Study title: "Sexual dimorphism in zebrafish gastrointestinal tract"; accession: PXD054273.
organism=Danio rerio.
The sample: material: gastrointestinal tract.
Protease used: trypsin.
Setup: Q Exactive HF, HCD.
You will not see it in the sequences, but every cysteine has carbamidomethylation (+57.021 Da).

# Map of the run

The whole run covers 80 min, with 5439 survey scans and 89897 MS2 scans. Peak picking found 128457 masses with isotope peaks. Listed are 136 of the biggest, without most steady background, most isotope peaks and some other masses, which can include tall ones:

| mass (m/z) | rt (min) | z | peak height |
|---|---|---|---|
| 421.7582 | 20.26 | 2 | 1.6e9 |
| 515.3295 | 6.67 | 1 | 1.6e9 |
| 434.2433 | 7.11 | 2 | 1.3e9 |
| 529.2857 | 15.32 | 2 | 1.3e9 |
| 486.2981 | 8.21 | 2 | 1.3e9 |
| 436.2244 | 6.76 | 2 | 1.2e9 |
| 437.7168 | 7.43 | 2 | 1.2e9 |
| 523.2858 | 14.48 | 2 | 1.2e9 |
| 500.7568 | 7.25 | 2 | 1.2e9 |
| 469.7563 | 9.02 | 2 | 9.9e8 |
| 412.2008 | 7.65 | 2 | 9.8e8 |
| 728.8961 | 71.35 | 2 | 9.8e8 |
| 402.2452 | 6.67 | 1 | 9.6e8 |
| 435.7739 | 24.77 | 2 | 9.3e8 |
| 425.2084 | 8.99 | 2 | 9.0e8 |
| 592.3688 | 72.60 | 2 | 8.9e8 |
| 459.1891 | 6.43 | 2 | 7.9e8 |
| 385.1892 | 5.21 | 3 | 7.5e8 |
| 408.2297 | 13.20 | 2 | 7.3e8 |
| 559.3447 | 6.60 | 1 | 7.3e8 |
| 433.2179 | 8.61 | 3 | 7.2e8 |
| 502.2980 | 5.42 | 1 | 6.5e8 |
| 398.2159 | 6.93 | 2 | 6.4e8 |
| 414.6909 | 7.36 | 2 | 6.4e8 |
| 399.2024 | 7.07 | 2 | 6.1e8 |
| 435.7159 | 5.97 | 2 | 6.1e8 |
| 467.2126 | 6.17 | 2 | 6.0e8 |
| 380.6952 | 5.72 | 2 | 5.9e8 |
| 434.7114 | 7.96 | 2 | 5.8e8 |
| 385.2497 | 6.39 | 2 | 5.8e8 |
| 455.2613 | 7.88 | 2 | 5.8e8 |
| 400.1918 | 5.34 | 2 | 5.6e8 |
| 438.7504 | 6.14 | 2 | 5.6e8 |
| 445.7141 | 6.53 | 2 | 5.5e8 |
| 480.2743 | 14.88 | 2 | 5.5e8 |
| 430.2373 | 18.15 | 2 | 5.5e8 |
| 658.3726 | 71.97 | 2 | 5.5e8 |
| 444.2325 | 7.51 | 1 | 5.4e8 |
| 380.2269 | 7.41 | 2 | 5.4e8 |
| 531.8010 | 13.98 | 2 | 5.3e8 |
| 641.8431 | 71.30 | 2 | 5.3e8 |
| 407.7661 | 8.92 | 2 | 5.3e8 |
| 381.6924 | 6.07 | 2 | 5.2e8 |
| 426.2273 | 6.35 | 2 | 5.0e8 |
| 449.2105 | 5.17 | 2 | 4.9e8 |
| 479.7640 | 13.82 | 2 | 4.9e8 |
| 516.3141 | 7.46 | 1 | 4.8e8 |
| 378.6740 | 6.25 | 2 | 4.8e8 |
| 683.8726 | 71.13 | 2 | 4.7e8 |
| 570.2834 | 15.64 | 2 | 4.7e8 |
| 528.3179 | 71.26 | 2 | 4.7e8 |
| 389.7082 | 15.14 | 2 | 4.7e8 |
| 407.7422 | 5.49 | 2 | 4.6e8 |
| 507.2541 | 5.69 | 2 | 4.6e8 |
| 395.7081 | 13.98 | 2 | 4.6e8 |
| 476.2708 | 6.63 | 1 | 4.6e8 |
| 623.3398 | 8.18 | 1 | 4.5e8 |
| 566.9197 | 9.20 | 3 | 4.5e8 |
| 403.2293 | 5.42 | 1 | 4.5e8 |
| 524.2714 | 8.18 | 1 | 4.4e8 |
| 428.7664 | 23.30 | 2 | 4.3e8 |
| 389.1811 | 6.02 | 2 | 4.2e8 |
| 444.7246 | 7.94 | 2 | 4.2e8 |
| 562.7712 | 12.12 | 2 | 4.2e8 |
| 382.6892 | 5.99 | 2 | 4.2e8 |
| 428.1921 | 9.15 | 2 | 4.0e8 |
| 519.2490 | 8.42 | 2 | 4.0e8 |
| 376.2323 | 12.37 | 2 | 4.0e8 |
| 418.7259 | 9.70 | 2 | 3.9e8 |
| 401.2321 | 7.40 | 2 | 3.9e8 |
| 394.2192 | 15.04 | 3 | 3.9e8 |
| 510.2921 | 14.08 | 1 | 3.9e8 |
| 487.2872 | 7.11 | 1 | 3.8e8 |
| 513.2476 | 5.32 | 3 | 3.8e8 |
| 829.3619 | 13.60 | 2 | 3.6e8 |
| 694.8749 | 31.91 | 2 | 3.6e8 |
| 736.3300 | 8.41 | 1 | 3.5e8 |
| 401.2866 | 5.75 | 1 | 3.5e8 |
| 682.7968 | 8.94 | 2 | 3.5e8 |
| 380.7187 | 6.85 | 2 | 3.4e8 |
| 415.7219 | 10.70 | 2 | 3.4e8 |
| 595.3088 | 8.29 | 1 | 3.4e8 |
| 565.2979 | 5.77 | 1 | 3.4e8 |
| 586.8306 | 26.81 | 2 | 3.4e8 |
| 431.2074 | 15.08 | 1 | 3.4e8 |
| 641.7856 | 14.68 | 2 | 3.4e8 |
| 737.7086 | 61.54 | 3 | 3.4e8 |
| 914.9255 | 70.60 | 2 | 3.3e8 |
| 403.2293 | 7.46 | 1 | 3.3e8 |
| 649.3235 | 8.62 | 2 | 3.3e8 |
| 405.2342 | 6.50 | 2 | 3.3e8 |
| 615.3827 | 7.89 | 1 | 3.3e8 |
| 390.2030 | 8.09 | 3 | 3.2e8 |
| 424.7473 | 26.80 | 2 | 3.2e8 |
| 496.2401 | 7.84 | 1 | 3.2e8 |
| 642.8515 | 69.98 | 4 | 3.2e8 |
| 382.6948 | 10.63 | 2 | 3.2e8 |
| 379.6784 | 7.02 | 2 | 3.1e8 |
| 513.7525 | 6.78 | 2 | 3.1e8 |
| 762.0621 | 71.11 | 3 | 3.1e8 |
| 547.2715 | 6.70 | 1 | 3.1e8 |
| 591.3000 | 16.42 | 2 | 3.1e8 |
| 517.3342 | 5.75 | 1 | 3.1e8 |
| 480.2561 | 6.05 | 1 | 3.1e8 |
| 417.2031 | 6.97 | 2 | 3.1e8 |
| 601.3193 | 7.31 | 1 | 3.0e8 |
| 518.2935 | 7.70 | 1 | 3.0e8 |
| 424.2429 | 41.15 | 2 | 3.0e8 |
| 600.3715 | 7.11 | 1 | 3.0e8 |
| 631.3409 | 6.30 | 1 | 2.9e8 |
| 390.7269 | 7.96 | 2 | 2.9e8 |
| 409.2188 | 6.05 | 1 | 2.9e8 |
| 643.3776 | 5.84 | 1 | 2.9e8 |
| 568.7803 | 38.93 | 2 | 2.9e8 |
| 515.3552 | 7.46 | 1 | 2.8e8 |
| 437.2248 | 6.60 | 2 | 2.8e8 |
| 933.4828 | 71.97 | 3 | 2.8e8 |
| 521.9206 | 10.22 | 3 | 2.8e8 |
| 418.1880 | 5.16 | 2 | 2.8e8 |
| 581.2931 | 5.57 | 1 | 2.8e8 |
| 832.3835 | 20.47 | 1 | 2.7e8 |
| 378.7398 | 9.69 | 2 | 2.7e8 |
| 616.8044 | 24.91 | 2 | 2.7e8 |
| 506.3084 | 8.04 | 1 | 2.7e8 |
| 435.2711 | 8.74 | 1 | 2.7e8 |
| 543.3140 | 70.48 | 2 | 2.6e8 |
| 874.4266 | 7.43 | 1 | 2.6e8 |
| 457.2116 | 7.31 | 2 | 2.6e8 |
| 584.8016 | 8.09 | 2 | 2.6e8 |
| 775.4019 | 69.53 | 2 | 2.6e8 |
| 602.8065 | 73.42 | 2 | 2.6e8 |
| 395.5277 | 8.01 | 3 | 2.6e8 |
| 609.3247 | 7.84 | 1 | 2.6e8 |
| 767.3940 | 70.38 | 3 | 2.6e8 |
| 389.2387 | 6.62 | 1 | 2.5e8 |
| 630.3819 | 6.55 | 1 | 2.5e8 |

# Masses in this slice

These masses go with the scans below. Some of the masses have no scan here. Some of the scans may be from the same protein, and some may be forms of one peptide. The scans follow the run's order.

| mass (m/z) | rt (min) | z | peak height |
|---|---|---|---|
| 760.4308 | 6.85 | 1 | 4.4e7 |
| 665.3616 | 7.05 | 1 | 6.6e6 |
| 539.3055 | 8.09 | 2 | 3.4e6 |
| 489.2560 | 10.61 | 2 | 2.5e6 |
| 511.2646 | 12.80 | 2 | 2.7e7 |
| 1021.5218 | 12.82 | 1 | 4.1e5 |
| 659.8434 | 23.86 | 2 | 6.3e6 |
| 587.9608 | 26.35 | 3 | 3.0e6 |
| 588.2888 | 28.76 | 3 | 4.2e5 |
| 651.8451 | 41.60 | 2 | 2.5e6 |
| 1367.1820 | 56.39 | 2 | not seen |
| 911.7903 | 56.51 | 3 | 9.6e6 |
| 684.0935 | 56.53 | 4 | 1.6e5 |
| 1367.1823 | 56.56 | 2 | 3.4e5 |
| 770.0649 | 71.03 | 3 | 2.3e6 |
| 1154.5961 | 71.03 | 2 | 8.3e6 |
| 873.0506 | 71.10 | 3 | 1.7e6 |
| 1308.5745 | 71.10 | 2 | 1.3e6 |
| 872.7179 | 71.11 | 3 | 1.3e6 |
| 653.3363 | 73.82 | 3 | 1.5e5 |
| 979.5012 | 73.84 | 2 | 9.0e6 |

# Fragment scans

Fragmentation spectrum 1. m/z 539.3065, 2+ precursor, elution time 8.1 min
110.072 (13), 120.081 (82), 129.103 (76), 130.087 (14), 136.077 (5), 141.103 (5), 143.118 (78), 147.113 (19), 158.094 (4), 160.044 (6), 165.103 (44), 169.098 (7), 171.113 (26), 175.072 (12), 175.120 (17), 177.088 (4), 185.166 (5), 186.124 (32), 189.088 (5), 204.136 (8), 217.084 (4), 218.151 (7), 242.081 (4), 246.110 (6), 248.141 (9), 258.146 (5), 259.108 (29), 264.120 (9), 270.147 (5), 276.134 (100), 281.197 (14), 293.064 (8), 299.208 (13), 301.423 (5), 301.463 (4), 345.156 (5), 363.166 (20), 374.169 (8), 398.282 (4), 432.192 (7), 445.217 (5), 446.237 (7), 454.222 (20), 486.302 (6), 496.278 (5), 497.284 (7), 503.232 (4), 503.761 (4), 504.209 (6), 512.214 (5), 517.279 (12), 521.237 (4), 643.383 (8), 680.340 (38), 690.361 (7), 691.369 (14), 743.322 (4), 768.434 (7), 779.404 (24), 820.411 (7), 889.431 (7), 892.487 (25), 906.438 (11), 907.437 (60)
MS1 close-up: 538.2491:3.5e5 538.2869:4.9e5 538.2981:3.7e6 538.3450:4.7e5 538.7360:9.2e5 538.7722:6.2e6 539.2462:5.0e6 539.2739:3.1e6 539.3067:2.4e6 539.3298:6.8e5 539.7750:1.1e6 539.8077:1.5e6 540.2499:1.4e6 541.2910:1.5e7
Sequences that fit:
  GKLVYANQGK | 99%
Source protein: Aminopeptidase NAALADL1 (naaladl1, A2BGQ8)
Ions assigned: [(147.11, "y(1)"), (204.14, "y(2)"), (446.24, "y(4)"), (517.28, "y(5)"), (680.34, "y(6)"), (779.40, "y(7)"), (892.49, "y(8)"), (186.12, "b(2)"), (299.21, "b(3)"), (398.28, "b(4)"), (129.10, "y(1)-18"), (130.09, "y(1)-17"), (169.10, "b(2)-17"), (281.20, "b(3)-18"), (136.08, "imm. Y")]
Probably co-isolated: AVSEGHTTFK (2+), giving b(2) 171.11, b(3) 258.15, y(4) 496.28, y(6) 690.36, y(8) 906.44

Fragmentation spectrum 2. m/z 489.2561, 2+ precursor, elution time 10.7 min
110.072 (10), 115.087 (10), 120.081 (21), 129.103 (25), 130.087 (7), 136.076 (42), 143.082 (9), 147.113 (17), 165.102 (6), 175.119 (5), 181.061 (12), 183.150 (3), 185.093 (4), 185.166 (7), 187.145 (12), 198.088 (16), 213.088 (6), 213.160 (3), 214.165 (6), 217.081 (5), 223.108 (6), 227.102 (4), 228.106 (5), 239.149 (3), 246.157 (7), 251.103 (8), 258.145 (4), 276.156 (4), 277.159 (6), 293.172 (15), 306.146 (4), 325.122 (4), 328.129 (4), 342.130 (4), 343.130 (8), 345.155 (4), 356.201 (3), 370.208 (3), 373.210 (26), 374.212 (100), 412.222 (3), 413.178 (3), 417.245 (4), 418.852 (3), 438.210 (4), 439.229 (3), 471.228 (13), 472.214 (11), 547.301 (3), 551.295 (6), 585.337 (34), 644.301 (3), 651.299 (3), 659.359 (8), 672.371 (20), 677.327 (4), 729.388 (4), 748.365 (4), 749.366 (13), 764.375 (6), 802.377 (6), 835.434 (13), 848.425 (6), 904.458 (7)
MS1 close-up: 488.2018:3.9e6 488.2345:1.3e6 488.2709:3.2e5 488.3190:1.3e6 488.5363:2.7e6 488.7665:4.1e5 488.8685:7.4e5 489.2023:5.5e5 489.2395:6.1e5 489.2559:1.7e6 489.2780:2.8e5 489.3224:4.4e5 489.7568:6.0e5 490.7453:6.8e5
Sequences that fit:
  AAYSPAGNVK | 99%
Source protein: Aminopeptidase NAALADL1 (naaladl1, A2BGQ8)
Ions assigned: [(147.11, "y(1)"), (417.25, "y(4)"), (585.34, "y(6)"), (293.17, "y(6)^2+"), (672.37, "y(7)"), (835.43, "y(8)"), (143.08, "b(2)"), (306.15, "b(3)"), (129.10, "y(1)-18"), (130.09, "y(1)-17"), (115.09, "a(2)"), (439.23, "internal PAGNV"), (136.08, "imm. Y")]

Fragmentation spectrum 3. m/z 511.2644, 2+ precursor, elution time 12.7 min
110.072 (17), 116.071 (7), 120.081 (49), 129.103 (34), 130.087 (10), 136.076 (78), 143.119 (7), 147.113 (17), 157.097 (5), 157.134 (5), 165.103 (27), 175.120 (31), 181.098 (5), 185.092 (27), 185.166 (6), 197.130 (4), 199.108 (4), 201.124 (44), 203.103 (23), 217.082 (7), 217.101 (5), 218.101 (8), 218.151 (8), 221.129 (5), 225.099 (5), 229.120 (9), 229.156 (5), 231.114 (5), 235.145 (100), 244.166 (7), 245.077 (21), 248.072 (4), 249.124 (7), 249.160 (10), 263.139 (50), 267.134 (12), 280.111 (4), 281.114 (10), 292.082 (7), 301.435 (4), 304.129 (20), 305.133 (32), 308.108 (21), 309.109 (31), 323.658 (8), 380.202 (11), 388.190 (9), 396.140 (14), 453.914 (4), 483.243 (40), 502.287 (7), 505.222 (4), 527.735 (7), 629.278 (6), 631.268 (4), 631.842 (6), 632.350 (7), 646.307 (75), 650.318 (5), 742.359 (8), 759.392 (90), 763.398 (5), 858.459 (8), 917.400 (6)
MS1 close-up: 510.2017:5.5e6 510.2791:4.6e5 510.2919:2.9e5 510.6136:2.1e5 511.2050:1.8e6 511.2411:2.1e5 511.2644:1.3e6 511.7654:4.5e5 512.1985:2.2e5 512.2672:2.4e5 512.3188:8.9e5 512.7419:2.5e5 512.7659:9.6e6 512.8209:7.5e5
Sequences that fit:
  YVIYGNHR | 99%
Source protein: Aminopeptidase NAALADL1 (naaladl1, A2BGQ8)
Ions assigned: [(175.12, "y(1)"), (483.24, "y(4)"), (646.31, "y(5)"), (323.66, "y(5)^2+"), (759.39, "y(6)"), (380.20, "y(6)^2+"), (858.46, "y(7)"), (263.14, "b(2)"), (629.28, "y(5)-17"), (742.36, "y(6)-17"), (235.15, "a(2)"), (110.07, "imm. H"), (136.08, "imm. Y")]

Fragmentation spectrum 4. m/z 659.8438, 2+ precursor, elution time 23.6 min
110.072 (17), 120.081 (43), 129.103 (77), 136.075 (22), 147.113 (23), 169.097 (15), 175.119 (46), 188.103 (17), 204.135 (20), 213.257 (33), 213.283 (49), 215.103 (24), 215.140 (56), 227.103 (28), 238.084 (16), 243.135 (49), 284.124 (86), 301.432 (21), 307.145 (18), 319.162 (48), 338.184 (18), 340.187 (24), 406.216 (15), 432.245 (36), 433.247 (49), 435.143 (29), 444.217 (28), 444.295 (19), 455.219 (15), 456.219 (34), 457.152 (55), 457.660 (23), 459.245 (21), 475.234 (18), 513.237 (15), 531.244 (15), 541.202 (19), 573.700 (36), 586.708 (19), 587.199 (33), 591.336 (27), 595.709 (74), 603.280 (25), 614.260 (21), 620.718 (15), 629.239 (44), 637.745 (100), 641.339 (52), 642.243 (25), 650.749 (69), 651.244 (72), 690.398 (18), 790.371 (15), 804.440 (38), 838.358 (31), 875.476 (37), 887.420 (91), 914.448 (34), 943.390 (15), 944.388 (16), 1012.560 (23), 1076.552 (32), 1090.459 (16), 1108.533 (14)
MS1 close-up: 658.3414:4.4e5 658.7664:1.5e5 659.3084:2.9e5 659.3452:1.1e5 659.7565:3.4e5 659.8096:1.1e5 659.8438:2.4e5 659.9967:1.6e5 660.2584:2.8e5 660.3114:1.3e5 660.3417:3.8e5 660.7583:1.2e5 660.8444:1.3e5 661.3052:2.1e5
Sequences that fit:
  IENSANVM(+15.99)GVIR | 99%
Source protein: Aminopeptidase NAALADL1 (naaladl1, A2BGQ8)
Ions assigned: [(175.12, "y(1)"), (444.30, "y(4)"), (591.34, "y(5)"), (690.40, "y(6)"), (804.44, "y(7)"), (875.48, "y(8)"), (1076.55, "y(10)"), (243.14, "b(2)"), (444.22, "b(4)"), (1012.56, "y(10)-64"), (215.14, "a(2)")]

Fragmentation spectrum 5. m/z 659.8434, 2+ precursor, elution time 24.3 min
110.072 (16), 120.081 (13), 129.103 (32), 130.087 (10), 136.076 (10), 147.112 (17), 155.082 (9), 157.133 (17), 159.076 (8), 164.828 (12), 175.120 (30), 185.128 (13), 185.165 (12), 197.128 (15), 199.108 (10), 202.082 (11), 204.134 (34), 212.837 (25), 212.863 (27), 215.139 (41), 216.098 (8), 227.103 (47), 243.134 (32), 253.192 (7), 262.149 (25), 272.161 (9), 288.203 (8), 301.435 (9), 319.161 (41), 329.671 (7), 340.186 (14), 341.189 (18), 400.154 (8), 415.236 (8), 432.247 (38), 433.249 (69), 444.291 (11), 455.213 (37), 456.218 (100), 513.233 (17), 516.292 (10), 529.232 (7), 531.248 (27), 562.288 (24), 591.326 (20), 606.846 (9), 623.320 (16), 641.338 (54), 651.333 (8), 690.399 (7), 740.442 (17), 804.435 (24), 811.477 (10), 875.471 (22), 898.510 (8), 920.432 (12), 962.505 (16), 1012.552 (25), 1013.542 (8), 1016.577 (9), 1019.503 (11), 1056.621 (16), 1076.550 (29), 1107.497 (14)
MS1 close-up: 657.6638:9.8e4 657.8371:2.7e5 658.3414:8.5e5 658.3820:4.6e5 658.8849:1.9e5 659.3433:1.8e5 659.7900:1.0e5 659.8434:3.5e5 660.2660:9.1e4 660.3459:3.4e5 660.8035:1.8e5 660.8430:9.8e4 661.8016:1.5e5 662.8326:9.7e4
The same precursor as scan 4. The peaks in common include that scan's b(2), y(1), y(4), y(5), y(6), y(7), y(8) and y(10).
Sequences that fit:
  IENSANVM(+15.99)GVIR | 99%
Source protein: Aminopeptidase NAALADL1 (naaladl1, A2BGQ8)
Ions assigned: [(175.12, "y(1)"), (288.20, "y(2)"), (444.29, "y(4)"), (591.33, "y(5)"), (690.40, "y(6)"), (804.44, "y(7)"), (875.47, "y(8)"), (962.51, "y(9)"), (1076.55, "y(10)"), (243.13, "b(2)"), (740.44, "y(7)-64"), (811.48, "y(8)-64"), (898.51, "y(9)-64"), (1012.55, "y(10)-64"), (215.14, "a(2)"), (651.33, "prec-17^2+")]

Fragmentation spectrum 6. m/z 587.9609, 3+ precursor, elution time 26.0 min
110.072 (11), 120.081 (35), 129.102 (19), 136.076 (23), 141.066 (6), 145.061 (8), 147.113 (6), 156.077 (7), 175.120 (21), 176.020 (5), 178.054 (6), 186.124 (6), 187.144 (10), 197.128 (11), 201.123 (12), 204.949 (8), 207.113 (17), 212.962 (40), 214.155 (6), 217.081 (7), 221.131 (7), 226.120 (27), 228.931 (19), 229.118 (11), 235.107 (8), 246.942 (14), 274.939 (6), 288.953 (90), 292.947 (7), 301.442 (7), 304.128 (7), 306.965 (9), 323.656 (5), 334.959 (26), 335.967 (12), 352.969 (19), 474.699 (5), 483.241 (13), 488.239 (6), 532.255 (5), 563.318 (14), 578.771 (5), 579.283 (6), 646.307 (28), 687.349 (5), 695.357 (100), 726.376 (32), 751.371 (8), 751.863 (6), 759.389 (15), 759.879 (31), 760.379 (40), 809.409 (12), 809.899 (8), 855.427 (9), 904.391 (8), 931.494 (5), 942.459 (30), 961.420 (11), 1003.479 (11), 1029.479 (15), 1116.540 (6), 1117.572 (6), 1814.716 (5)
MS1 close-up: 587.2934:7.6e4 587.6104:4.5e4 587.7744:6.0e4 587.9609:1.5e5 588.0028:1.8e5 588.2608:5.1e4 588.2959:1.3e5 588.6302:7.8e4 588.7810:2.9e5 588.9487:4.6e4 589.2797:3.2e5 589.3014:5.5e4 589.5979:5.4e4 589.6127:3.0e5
Against scan 3, the neutral mass is about 740.35 Da heavier. The peaks in common include that scan's y(1), y(4), y(5), y(5)^2+ and y(6). Moved by the same mass: that scan's b(2) to 1003.48 (b(9) here).
Sequences that fit:
  GSVEPDRYVIYGNHR | 99%
Source protein: Aminopeptidase NAALADL1 (naaladl1, A2BGQ8)
Ions assigned: [(175.12, "y(1)"), (483.24, "y(4)"), (646.31, "y(5)"), (323.66, "y(5)^2+"), (759.39, "y(6)"), (695.36, "y(11)^2+"), (759.88, "y(12)^2+"), (809.41, "y(13)^2+"), (145.06, "b(2)"), (1003.48, "b(9)"), (751.37, "y(12)-17^2+"), (226.12, "b(3)-18"), (532.26, "internal PDRY"), (110.07, "imm. H"), (136.08, "imm. Y"), (760.38, "y(12)^2+ 13C")]

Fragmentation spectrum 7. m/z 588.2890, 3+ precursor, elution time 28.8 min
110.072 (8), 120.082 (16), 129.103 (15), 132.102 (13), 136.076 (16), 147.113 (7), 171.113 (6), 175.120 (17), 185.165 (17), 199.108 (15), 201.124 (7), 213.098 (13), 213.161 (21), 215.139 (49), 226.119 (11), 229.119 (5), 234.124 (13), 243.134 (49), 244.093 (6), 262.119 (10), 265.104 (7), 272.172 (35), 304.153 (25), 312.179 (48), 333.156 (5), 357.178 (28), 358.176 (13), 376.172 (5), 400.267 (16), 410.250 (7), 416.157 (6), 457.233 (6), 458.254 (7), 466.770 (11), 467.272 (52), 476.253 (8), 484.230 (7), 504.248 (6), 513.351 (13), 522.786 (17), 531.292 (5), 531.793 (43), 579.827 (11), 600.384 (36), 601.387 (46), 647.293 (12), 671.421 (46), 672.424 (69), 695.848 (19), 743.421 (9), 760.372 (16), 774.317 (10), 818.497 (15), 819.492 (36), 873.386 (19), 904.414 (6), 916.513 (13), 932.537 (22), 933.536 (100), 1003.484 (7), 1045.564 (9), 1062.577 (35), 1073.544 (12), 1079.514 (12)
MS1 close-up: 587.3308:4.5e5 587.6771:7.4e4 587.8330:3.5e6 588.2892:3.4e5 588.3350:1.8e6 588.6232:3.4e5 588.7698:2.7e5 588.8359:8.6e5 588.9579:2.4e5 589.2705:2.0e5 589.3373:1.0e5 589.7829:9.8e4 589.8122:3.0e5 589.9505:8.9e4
Compared with scan 6, the neutral mass is about 0.98 Da heavier. Recurring here: scan 6's b(9) and y(1). Shifted by that mass, divided by the ion's charge: that scan's y(4) to 484.23, y(5) to 647.29, y(6) to 760.37, y(11)^2+ to 695.85.
Sequences that fit:
  GSVEPDRYVIYGN(+0.98)HR | 90%
Source protein: Aminopeptidase NAALADL1 (naaladl1, A2BGQ8)
Ions assigned: [(175.12, "y(1)"), (312.18, "y(2)"), (484.23, "y(4)"), (647.29, "y(5)"), (760.37, "y(6)"), (695.85, "y(11)^2+"), (904.41, "b(8)"), (1003.48, "b(9)"), (226.12, "b(3)-18"), (110.07, "imm. H"), (136.08, "imm. Y")]

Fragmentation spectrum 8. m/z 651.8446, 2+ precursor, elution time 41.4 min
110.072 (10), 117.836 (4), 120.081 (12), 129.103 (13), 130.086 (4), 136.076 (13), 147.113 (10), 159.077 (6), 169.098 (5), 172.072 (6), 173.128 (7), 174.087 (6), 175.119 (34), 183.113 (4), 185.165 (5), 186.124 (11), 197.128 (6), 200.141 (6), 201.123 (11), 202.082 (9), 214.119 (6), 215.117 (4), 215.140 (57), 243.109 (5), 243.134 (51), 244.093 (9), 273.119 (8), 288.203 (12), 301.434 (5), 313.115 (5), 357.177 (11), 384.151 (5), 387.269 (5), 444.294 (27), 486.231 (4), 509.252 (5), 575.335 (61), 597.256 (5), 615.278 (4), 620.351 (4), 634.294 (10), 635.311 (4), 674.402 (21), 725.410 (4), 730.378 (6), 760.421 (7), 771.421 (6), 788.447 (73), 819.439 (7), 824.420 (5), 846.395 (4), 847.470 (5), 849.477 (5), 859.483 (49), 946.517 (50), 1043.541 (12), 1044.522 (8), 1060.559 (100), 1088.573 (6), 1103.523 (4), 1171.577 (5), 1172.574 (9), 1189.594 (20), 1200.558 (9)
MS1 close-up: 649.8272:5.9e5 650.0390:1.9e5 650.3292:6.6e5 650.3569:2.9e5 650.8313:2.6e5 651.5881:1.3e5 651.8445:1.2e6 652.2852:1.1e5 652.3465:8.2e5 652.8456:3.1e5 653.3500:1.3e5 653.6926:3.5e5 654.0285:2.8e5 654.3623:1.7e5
Compared with scan 5, the neutral mass is about 16.00 Da lighter. The peaks in common include scan 5's b(2), y(1), y(2) and y(4). Moved by the same mass: scan 5's y(5) to 575.34, y(6) to 674.40, y(7) to 788.45, y(8) to 859.48, y(9) to 946.52.
Sequences that fit:
  IENSANVMGVIR | 99%
Source protein: Aminopeptidase NAALADL1 (naaladl1, A2BGQ8)
Ions assigned: [(175.12, "y(1)"), (288.20, "y(2)"), (387.27, "y(3)"), (444.29, "y(4)"), (575.34, "y(5)"), (674.40, "y(6)"), (788.45, "y(7)"), (859.48, "y(8)"), (946.52, "y(9)"), (1060.56, "y(10)"), (1189.59, "y(11)"), (243.13, "b(2)"), (357.18, "b(3)"), (771.42, "y(7)-17"), (1043.54, "y(10)-17"), (1172.57, "y(11)-17"), (215.14, "a(2)"), (159.08, "internal SA"), (174.09, "internal NS-28"), (186.12, "internal NV-28"), (202.08, "internal NS"), (214.12, "internal NV"), (244.09, "internal EN"), (273.12, "internal NSA")]

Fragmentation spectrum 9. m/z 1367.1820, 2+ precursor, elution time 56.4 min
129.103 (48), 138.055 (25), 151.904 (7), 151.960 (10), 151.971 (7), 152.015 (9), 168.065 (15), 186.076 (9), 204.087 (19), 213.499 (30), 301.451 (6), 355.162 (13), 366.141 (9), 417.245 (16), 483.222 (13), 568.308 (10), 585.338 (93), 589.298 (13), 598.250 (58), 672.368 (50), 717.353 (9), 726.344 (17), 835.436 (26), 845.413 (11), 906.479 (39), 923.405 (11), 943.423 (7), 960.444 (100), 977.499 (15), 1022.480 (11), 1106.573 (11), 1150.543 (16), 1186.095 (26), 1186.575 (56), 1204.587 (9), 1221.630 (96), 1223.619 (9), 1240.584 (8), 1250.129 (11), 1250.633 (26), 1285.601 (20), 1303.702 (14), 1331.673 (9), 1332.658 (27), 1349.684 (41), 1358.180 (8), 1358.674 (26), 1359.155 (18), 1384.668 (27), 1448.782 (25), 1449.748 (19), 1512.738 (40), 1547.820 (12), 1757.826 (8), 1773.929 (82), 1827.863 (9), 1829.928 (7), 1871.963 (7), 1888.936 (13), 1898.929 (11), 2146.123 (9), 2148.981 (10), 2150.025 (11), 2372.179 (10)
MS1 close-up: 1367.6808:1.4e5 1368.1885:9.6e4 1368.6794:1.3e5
Relative to scan 2, the neutral mass is about 1755.85 Da heavier. The peaks in common include that scan's y(4), y(6), y(7) and y(8). Moved by the same mass: that scan's b(2) to 1898.93 (b(17) here).
Sequences that fit:
  AYKPEQQDPEVVQPFAAYSPAGNVK | 99%
Source protein: Aminopeptidase NAALADL1 (naaladl1, A2BGQ8)
Ions assigned: [(417.25, "y(4)"), (585.34, "y(6)"), (672.37, "y(7)"), (835.44, "y(8)"), (906.48, "y(9)"), (977.50, "y(10)"), (1221.63, "y(12)"), (1349.68, "y(13)"), (1547.82, "y(15)"), (1773.93, "y(17)"), (1888.94, "y(18)"), (1186.10, "y(22)^2+"), (1250.13, "y(23)^2+"), (1331.67, "y(24)^2+"), (589.30, "b(5)"), (717.35, "b(6)"), (845.41, "b(7)"), (960.44, "b(8)"), (1285.60, "b(11)"), (1384.67, "b(12)"), (1512.74, "b(13)"), (1827.86, "b(16)"), (1898.93, "b(17)"), (2148.98, "b(19)"), (129.10, "y(1)-18"), (568.31, "y(6)-17"), (1106.57, "y(11)-18"), (1204.59, "y(12)-17"), (1332.66, "y(13)-17"), (943.42, "b(8)-17"), (1022.48, "b(18)-18^2+"), (1150.54, "b(21)-17^2+"), (1358.18, "prec-18^2+"), (1358.67, "prec-17^2+"), (355.16, "internal PEQ"), (483.22, "internal PEQQ"), (598.25, "internal PEQQD"), (1250.63, "y(23)^2+ 13C")]

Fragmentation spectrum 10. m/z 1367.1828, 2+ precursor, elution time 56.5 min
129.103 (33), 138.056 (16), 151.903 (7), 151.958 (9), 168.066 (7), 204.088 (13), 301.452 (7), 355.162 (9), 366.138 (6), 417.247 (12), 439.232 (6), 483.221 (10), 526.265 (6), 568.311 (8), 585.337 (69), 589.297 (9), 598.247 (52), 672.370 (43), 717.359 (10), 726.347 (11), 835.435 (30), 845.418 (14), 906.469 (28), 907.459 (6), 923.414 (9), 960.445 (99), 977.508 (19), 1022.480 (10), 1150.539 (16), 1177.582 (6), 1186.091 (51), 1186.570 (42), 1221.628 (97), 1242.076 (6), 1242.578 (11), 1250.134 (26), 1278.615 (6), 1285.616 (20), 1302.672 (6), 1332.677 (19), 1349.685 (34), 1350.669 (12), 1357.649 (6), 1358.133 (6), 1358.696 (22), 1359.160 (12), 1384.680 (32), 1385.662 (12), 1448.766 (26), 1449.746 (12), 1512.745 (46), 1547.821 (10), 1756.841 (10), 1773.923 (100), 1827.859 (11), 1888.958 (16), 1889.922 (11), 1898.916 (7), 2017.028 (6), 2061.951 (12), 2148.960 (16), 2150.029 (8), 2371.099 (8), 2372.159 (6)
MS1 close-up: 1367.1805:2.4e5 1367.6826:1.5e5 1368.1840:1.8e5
Same precursor as scan 9 and at about the same time. Shared peaks include that scan's y(10), y(12), y(13), y(15), y(17), y(18), y(22)^2+ and y(23)^2+.
Sequences that fit:
  AYKPEQQDPEVVQPFAAYSPAGNVK | 99%
Source protein: Aminopeptidase NAALADL1 (naaladl1, A2BGQ8)
Ions assigned: [(417.25, "y(4)"), (585.34, "y(6)"), (672.37, "y(7)"), (835.44, "y(8)"), (906.47, "y(9)"), (977.51, "y(10)"), (1221.63, "y(12)"), (1349.69, "y(13)"), (1448.77, "y(14)"), (1547.82, "y(15)"), (1773.92, "y(17)"), (1888.96, "y(18)"), (2017.03, "y(19)"), (1186.09, "y(22)^2+"), (1250.13, "y(23)^2+"), (589.30, "b(5)"), (717.36, "b(6)"), (845.42, "b(7)"), (960.45, "b(8)"), (1285.62, "b(11)"), (1384.68, "b(12)"), (1512.75, "b(13)"), (1756.84, "b(15)"), (1898.92, "b(17)"), (129.10, "y(1)-18"), (568.31, "y(6)-17"), (1332.68, "y(13)-17"), (1177.58, "y(22)-17^2+"), (1150.54, "b(21)-17^2+"), (355.16, "internal PEQ"), (439.23, "internal PAGNV"), (483.22, "internal PEQQ"), (598.25, "internal PEQQD")]

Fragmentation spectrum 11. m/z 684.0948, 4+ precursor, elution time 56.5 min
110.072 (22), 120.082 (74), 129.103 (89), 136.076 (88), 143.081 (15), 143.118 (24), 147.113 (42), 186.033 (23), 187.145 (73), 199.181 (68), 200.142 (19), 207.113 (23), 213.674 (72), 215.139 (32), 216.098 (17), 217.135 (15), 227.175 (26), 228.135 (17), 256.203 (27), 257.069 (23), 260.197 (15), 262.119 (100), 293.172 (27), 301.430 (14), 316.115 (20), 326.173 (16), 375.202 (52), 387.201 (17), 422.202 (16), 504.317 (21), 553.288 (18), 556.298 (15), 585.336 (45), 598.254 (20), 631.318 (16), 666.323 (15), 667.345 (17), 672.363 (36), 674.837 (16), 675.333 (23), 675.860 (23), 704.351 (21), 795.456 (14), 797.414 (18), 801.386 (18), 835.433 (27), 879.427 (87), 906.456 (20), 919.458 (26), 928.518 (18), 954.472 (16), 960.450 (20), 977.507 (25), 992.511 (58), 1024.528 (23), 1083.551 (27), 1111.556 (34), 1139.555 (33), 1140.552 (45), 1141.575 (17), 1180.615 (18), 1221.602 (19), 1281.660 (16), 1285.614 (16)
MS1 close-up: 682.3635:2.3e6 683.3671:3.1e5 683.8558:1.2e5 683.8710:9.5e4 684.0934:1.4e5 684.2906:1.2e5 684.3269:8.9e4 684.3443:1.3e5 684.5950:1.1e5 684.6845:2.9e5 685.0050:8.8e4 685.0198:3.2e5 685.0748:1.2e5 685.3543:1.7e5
The same neutral mass as scan 9, in a different charge state and at about the same time. Recurring here: that scan's b(8), b(11), y(6), y(7), y(8) and y(10).
Sequences that fit:
  AYKPEQQDPEVVQPFAAYSPAGNVK | 90%
Source protein: Aminopeptidase NAALADL1 (naaladl1, A2BGQ8)
Ions assigned: [(147.11, "y(1)"), (585.34, "y(6)"), (293.17, "y(6)^2+"), (672.36, "y(7)"), (835.43, "y(8)"), (906.46, "y(9)"), (977.51, "y(10)"), (1221.60, "y(12)"), (675.33, "y(13)^2+"), (960.45, "b(8)"), (1285.61, "b(11)"), (129.10, "y(1)-18"), (207.11, "a(2)"), (326.17, "internal PEV"), (387.20, "internal PFAA"), (120.08, "imm. F"), (136.08, "imm. Y")]

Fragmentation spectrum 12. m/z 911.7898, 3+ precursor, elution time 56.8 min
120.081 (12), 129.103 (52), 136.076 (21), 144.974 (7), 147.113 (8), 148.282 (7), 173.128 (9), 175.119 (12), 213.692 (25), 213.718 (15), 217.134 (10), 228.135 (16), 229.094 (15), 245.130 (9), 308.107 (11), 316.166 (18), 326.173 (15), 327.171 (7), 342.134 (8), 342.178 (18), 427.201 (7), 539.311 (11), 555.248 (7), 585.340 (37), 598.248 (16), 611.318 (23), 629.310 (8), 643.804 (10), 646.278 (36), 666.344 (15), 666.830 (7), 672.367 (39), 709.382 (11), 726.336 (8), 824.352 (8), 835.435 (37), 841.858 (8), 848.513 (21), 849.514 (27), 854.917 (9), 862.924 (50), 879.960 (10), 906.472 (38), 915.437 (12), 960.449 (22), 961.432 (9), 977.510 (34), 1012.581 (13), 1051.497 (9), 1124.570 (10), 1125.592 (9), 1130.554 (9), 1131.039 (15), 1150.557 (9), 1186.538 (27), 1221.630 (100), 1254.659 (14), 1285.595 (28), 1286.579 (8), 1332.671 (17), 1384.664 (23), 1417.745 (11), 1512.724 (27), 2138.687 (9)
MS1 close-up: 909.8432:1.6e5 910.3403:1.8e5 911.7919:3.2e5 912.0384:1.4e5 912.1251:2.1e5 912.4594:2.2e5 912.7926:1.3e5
Same neutral mass as scan 9, in a different charge state and at about the same time. Recurring here: that scan's b(12), b(13), y(6), y(7), y(8), y(9), y(10) and y(12).
Sequences that fit:
  AYKPEQQDPEVVQPFAAYSPAGNVK | 99%
Source protein: Aminopeptidase NAALADL1 (naaladl1, A2BGQ8)
Ions assigned: [(147.11, "y(1)"), (585.34, "y(6)"), (672.37, "y(7)"), (835.44, "y(8)"), (906.47, "y(9)"), (977.51, "y(10)"), (1124.57, "y(11)"), (1221.63, "y(12)"), (611.32, "y(12)^2+"), (960.45, "b(8)"), (1186.54, "b(10)"), (1285.60, "b(11)"), (1384.66, "b(12)"), (1512.72, "b(13)"), (129.10, "y(1)-18"), (1332.67, "y(13)-17"), (666.34, "y(13)-18^2+"), (666.83, "y(13)-17^2+"), (1150.56, "b(21)-17^2+"), (217.13, "internal PF-28"), (228.14, "internal VQ"), (245.13, "internal PF"), (316.17, "internal PFA"), (326.17, "internal PEV"), (342.18, "internal AGNV"), (598.25, "internal PEQQD"), (120.08, "imm. F"), (136.08, "imm. Y")]

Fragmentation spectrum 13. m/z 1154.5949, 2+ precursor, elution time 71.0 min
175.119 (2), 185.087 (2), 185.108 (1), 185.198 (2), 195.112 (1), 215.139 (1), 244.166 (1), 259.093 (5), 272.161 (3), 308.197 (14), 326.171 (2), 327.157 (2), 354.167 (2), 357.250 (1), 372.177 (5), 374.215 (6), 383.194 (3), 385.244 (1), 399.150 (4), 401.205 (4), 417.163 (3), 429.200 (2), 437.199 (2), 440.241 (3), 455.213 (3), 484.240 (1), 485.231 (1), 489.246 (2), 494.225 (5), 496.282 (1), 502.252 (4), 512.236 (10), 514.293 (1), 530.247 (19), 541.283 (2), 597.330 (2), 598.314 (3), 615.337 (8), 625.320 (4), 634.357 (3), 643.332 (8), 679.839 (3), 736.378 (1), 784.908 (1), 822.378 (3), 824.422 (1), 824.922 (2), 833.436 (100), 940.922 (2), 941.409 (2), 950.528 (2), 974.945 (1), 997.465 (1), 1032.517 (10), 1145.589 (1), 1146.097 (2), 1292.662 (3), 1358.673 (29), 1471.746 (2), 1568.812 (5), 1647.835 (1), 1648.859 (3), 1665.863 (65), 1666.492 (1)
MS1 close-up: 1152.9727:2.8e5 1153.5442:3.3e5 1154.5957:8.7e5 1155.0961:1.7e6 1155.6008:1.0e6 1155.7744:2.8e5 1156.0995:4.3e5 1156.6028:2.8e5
Sequences that fit:
  EEITGIPPIPTQPIGFEDAQR | 99%
Source protein: Aminopeptidase NAALADL1 (naaladl1, A2BGQ8)
Ions assigned: [(175.12, "y(1)"), (374.22, "y(3)"), (489.25, "y(4)"), (822.38, "y(7)"), (1032.52, "y(9)"), (1358.67, "y(12)"), (679.84, "y(12)^2+"), (1471.75, "y(13)"), (736.38, "y(13)^2+"), (1568.81, "y(14)"), (784.91, "y(14)^2+"), (1665.86, "y(15)"), (833.44, "y(15)^2+"), (259.09, "b(2)"), (372.18, "b(3)"), (530.25, "b(5)"), (643.33, "b(6)"), (950.53, "b(9)"), (824.92, "y(15)-17^2+"), (354.17, "b(3)-18"), (455.21, "b(4)-18"), (512.24, "b(5)-18"), (625.32, "b(6)-18"), (502.25, "a(5)"), (615.34, "a(6)"), (1145.59, "prec-18^2+"), (195.11, "internal PP"), (215.14, "internal IT"), (272.16, "internal ITG"), (308.20, "internal IPP"), (385.24, "internal ITGI"), (401.21, "internal EITG"), (634.36, "internal PPIPTQ"), (1146.10, "prec-18^2+ 13C")]

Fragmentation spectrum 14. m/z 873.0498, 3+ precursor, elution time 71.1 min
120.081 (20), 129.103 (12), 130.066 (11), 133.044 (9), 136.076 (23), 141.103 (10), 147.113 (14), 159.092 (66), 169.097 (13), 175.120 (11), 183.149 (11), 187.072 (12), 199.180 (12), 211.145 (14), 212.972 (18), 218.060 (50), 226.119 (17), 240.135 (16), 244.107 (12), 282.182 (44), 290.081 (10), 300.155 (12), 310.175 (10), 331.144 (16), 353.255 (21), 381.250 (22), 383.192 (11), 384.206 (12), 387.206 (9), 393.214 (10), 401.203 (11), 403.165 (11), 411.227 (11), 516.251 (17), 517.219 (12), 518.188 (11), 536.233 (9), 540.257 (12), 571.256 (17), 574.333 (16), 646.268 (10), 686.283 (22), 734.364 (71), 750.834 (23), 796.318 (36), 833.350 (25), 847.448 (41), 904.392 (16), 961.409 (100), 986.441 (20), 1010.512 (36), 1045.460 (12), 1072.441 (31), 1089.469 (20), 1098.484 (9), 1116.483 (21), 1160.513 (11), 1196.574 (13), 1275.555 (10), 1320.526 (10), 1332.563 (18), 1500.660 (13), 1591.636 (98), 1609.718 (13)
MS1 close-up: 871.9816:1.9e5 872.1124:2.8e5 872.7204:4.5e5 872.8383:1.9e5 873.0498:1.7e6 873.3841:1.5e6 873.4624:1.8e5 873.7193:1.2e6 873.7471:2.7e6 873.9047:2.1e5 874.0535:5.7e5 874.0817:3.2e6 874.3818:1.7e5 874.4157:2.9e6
Sequences that fit:
  LICELDGEDAPAGWQGAFDCTYK at M+1 | 99%
Source protein: Aminopeptidase NAALADL1 (naaladl1, A2BGQ8)
Ions assigned: [(147.11, "y(1)"), (310.18, "y(2)"), (411.23, "y(3)"), (571.26, "y(4)"), (686.28, "y(5)"), (833.35, "y(6)"), (904.39, "y(7)"), (961.41, "y(8)"), (1089.47, "y(9)"), (1275.56, "y(10)"), (1332.56, "y(11)"), (1500.66, "y(13)"), (750.83, "y(13)^2+"), (387.21, "b(3)"), (516.25, "b(4)"), (1045.46, "b(9)"), (1116.48, "b(10)"), (129.10, "y(1)-18"), (393.21, "y(3)-18"), (1072.44, "y(9)-17"), (536.23, "y(9)-18^2+"), (1098.48, "b(10)-18"), (199.18, "a(2)"), (141.10, "internal AP-28"), (169.10, "internal AP"), (187.07, "internal GE"), (226.12, "internal PAG"), (240.14, "internal APA"), (244.11, "internal GW"), (290.08, "internal CE"), (403.17, "internal ICE"), (540.26, "internal PAGWQ"), (120.08, "imm. F"), (133.04, "imm. C(cam)"), (136.08, "imm. Y"), (159.09, "imm. W")]

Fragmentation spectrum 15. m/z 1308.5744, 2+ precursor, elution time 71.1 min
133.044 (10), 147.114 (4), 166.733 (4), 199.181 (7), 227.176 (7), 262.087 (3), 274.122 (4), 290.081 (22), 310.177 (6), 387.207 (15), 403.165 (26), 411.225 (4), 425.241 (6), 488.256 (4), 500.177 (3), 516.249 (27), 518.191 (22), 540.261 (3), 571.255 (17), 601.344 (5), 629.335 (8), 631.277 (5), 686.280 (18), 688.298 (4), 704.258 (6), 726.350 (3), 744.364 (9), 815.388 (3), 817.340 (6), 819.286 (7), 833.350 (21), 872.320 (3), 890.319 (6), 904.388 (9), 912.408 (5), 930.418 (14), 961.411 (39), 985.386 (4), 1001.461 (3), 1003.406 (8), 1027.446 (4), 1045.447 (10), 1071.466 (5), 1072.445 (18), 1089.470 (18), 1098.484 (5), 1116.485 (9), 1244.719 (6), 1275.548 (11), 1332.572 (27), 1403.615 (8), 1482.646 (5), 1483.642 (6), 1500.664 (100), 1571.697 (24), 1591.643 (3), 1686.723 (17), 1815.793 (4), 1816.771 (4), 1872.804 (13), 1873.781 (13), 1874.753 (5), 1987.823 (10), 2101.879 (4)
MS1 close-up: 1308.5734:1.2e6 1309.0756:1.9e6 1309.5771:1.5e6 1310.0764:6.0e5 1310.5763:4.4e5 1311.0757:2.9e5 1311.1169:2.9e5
Sequences that fit:
  LICELDGEDAPAGWQGAFDCTYK | 99%
Source protein: Aminopeptidase NAALADL1 (naaladl1, A2BGQ8)
Ions assigned: [(147.11, "y(1)"), (310.18, "y(2)"), (411.23, "y(3)"), (571.26, "y(4)"), (686.28, "y(5)"), (833.35, "y(6)"), (904.39, "y(7)"), (961.41, "y(8)"), (1089.47, "y(9)"), (1275.55, "y(10)"), (1332.57, "y(11)"), (1403.62, "y(12)"), (1500.66, "y(13)"), (1571.70, "y(14)"), (1686.72, "y(15)"), (1872.80, "y(17)"), (1987.82, "y(18)"), (227.18, "b(2)"), (387.21, "b(3)"), (516.25, "b(4)"), (629.34, "b(5)"), (744.36, "b(6)"), (930.42, "b(8)"), (1045.45, "b(9)"), (1116.49, "b(10)"), (1071.47, "y(9)-18"), (1072.45, "y(9)-17"), (1482.65, "y(13)-18"), (1483.64, "y(13)-17"), (726.35, "b(6)-18"), (912.41, "b(8)-18"), (1027.45, "b(9)-18"), (1098.48, "b(10)-18"), (199.18, "a(2)"), (488.26, "a(4)"), (601.34, "a(5)"), (262.09, "internal CT"), (274.12, "internal IC"), (290.08, "internal CE"), (403.17, "internal ICE"), (518.19, "internal CELD"), (540.26, "internal PAGWQ"), (133.04, "imm. C(cam)")]

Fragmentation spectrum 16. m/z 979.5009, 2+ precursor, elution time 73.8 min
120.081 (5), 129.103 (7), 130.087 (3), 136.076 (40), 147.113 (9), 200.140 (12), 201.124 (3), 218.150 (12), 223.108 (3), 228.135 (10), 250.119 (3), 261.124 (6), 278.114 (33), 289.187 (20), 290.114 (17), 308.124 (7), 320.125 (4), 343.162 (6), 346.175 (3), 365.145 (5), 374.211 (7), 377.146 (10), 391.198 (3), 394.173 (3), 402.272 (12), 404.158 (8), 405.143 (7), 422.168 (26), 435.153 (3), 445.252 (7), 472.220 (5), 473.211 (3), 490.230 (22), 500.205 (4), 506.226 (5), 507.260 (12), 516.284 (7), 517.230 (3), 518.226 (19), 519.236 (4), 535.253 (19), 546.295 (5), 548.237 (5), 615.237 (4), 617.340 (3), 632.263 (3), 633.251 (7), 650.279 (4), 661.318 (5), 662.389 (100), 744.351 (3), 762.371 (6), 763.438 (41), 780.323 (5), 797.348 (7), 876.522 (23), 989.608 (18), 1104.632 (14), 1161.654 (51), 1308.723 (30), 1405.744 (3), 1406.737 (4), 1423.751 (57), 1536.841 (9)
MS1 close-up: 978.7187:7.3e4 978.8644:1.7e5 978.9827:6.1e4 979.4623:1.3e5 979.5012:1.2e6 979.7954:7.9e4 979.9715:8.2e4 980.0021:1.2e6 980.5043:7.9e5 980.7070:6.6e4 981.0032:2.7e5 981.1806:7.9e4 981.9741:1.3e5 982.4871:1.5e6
Sequences that fit:
  GSYNIDFGDLLTPYLAAK | 99%
Source protein: Aminopeptidase NAALADL1 (naaladl1, A2BGQ8)
Ions assigned: [(147.11, "y(1)"), (218.15, "y(2)"), (289.19, "y(3)"), (402.27, "y(4)"), (662.39, "y(6)"), (763.44, "y(7)"), (876.52, "y(8)"), (989.61, "y(9)"), (1104.63, "y(10)"), (1161.65, "y(11)"), (1308.72, "y(12)"), (1423.75, "y(13)"), (1536.84, "y(14)"), (308.12, "b(3)"), (422.17, "b(4)"), (535.25, "b(5)"), (650.28, "b(6)"), (797.35, "b(7)"), (129.10, "y(1)-18"), (130.09, "y(1)-17"), (200.14, "y(2)-18"), (201.12, "y(2)-17"), (1405.74, "y(13)-18"), (290.11, "b(3)-18"), (404.16, "b(4)-18"), (405.14, "b(4)-17"), (518.23, "b(5)-17"), (632.26, "b(6)-18"), (633.25, "b(6)-17"), (780.32, "b(7)-17"), (394.17, "a(4)"), (507.26, "a(5)"), (228.14, "internal NI"), (250.12, "internal YN-28"), (261.12, "internal PY"), (278.11, "internal YN"), (320.13, "internal DFG"), (343.16, "internal NID"), (365.15, "internal SYN"), (374.21, "internal PYL"), (391.20, "internal YNI"), (435.15, "internal DFGD"), (490.23, "internal NIDF"), (506.23, "internal YNID"), (516.28, "internal PYLAA"), (120.08, "imm. F"), (136.08, "imm. Y"), (1406.74, "y(13)-18 13C")]

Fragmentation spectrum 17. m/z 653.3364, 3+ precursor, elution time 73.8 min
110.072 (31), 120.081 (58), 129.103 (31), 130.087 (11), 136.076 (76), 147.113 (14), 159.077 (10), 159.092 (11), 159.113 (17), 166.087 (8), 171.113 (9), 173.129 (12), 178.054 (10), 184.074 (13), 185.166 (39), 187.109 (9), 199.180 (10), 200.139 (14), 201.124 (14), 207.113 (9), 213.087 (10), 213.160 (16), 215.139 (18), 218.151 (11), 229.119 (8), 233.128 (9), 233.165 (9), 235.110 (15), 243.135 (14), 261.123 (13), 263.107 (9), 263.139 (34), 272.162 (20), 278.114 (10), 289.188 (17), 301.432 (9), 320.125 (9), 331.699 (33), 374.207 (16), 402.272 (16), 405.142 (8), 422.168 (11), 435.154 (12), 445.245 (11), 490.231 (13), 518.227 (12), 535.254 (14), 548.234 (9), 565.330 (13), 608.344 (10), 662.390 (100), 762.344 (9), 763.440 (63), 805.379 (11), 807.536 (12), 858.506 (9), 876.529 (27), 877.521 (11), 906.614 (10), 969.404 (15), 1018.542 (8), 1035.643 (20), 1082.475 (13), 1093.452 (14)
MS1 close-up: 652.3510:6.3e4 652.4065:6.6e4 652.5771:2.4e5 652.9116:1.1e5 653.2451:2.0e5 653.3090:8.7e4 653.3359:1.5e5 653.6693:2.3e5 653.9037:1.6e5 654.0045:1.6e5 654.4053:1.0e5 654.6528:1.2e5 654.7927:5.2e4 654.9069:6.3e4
Same neutral mass as scan 16, at another charge and at about the same time. The peaks in common include that scan's b(5), y(1), y(2), y(3), y(4), y(6), y(7) and y(8).
Sequences that fit:
  GSYNIDFGDLLTPYLAAK | 99%
Source protein: Aminopeptidase NAALADL1 (naaladl1, A2BGQ8)
Ions assigned: [(147.11, "y(1)"), (218.15, "y(2)"), (289.19, "y(3)"), (402.27, "y(4)"), (565.33, "y(5)"), (662.39, "y(6)"), (331.70, "y(6)^2+"), (763.44, "y(7)"), (876.53, "y(8)"), (422.17, "b(4)"), (535.25, "b(5)"), (969.40, "b(9)"), (1082.48, "b(10)"), (129.10, "y(1)-18"), (130.09, "y(1)-17"), (200.14, "y(2)-18"), (201.12, "y(2)-17"), (272.16, "y(3)-17"), (858.51, "y(8)-18"), (405.14, "b(4)-17"), (518.23, "b(5)-17"), (215.14, "internal LT"), (229.12, "internal ID"), (233.13, "internal PY-28"), (261.12, "internal PY"), (278.11, "internal YN"), (320.13, "internal DFG"), (374.21, "internal PYL"), (435.15, "internal DFGD"), (445.25, "internal PYLA"), (490.23, "internal NIDF"), (120.08, "imm. F"), (136.08, "imm. Y")]

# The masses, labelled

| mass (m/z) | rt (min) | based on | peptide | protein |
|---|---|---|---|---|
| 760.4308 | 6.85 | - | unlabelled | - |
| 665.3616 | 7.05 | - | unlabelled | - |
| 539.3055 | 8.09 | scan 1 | GKLVYANQGK | naaladl1 |
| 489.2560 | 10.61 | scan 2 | AAYSPAGNVK | naaladl1 |
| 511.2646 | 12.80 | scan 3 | YVIYGNHR | naaladl1 |
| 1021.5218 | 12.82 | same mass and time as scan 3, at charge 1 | YVIYGNHR | naaladl1 |
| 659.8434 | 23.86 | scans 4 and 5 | IENSANVM(+15.99)GVIR | naaladl1 |
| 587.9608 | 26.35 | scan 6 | GSVEPDRYVIYGNHR | naaladl1 |
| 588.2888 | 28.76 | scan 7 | GSVEPDRYVIYGN(+0.98)HR | naaladl1 |
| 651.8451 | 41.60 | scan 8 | IENSANVMGVIR | naaladl1 |
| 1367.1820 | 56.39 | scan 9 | AYKPEQQDPEVVQPFAAYSPAGNVK | naaladl1 |
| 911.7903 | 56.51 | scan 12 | AYKPEQQDPEVVQPFAAYSPAGNVK | naaladl1 |
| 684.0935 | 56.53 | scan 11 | AYKPEQQDPEVVQPFAAYSPAGNVK | naaladl1 |
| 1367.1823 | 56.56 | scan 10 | AYKPEQQDPEVVQPFAAYSPAGNVK | naaladl1 |
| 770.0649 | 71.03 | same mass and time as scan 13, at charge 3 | EEITGIPPIPTQPIGFEDAQR | naaladl1 |
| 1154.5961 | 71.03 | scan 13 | EEITGIPPIPTQPIGFEDAQR | naaladl1 |
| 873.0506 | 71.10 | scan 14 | LICELDGEDAPAGWQGAFDCTYK at M+1 | naaladl1 |
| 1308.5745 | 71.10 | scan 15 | LICELDGEDAPAGWQGAFDCTYK | naaladl1 |
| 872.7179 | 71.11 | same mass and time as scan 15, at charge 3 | LICELDGEDAPAGWQGAFDCTYK | naaladl1 |
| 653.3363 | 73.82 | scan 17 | GSYNIDFGDLLTPYLAAK | naaladl1 |
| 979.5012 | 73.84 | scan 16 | GSYNIDFGDLLTPYLAAK | naaladl1 |

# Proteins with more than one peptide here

- Scans 1, 2, 3, 4, 5, 6, 7, 8, 9, 10, 11, 12, 13, 14, 15, 16 and 17: 9 peptides of Aminopeptidase NAALADL1 (naaladl1, A2BGQ8). These scans cover residues 140-174, 250-267, 276-319 and 346-372 of its 740 residues.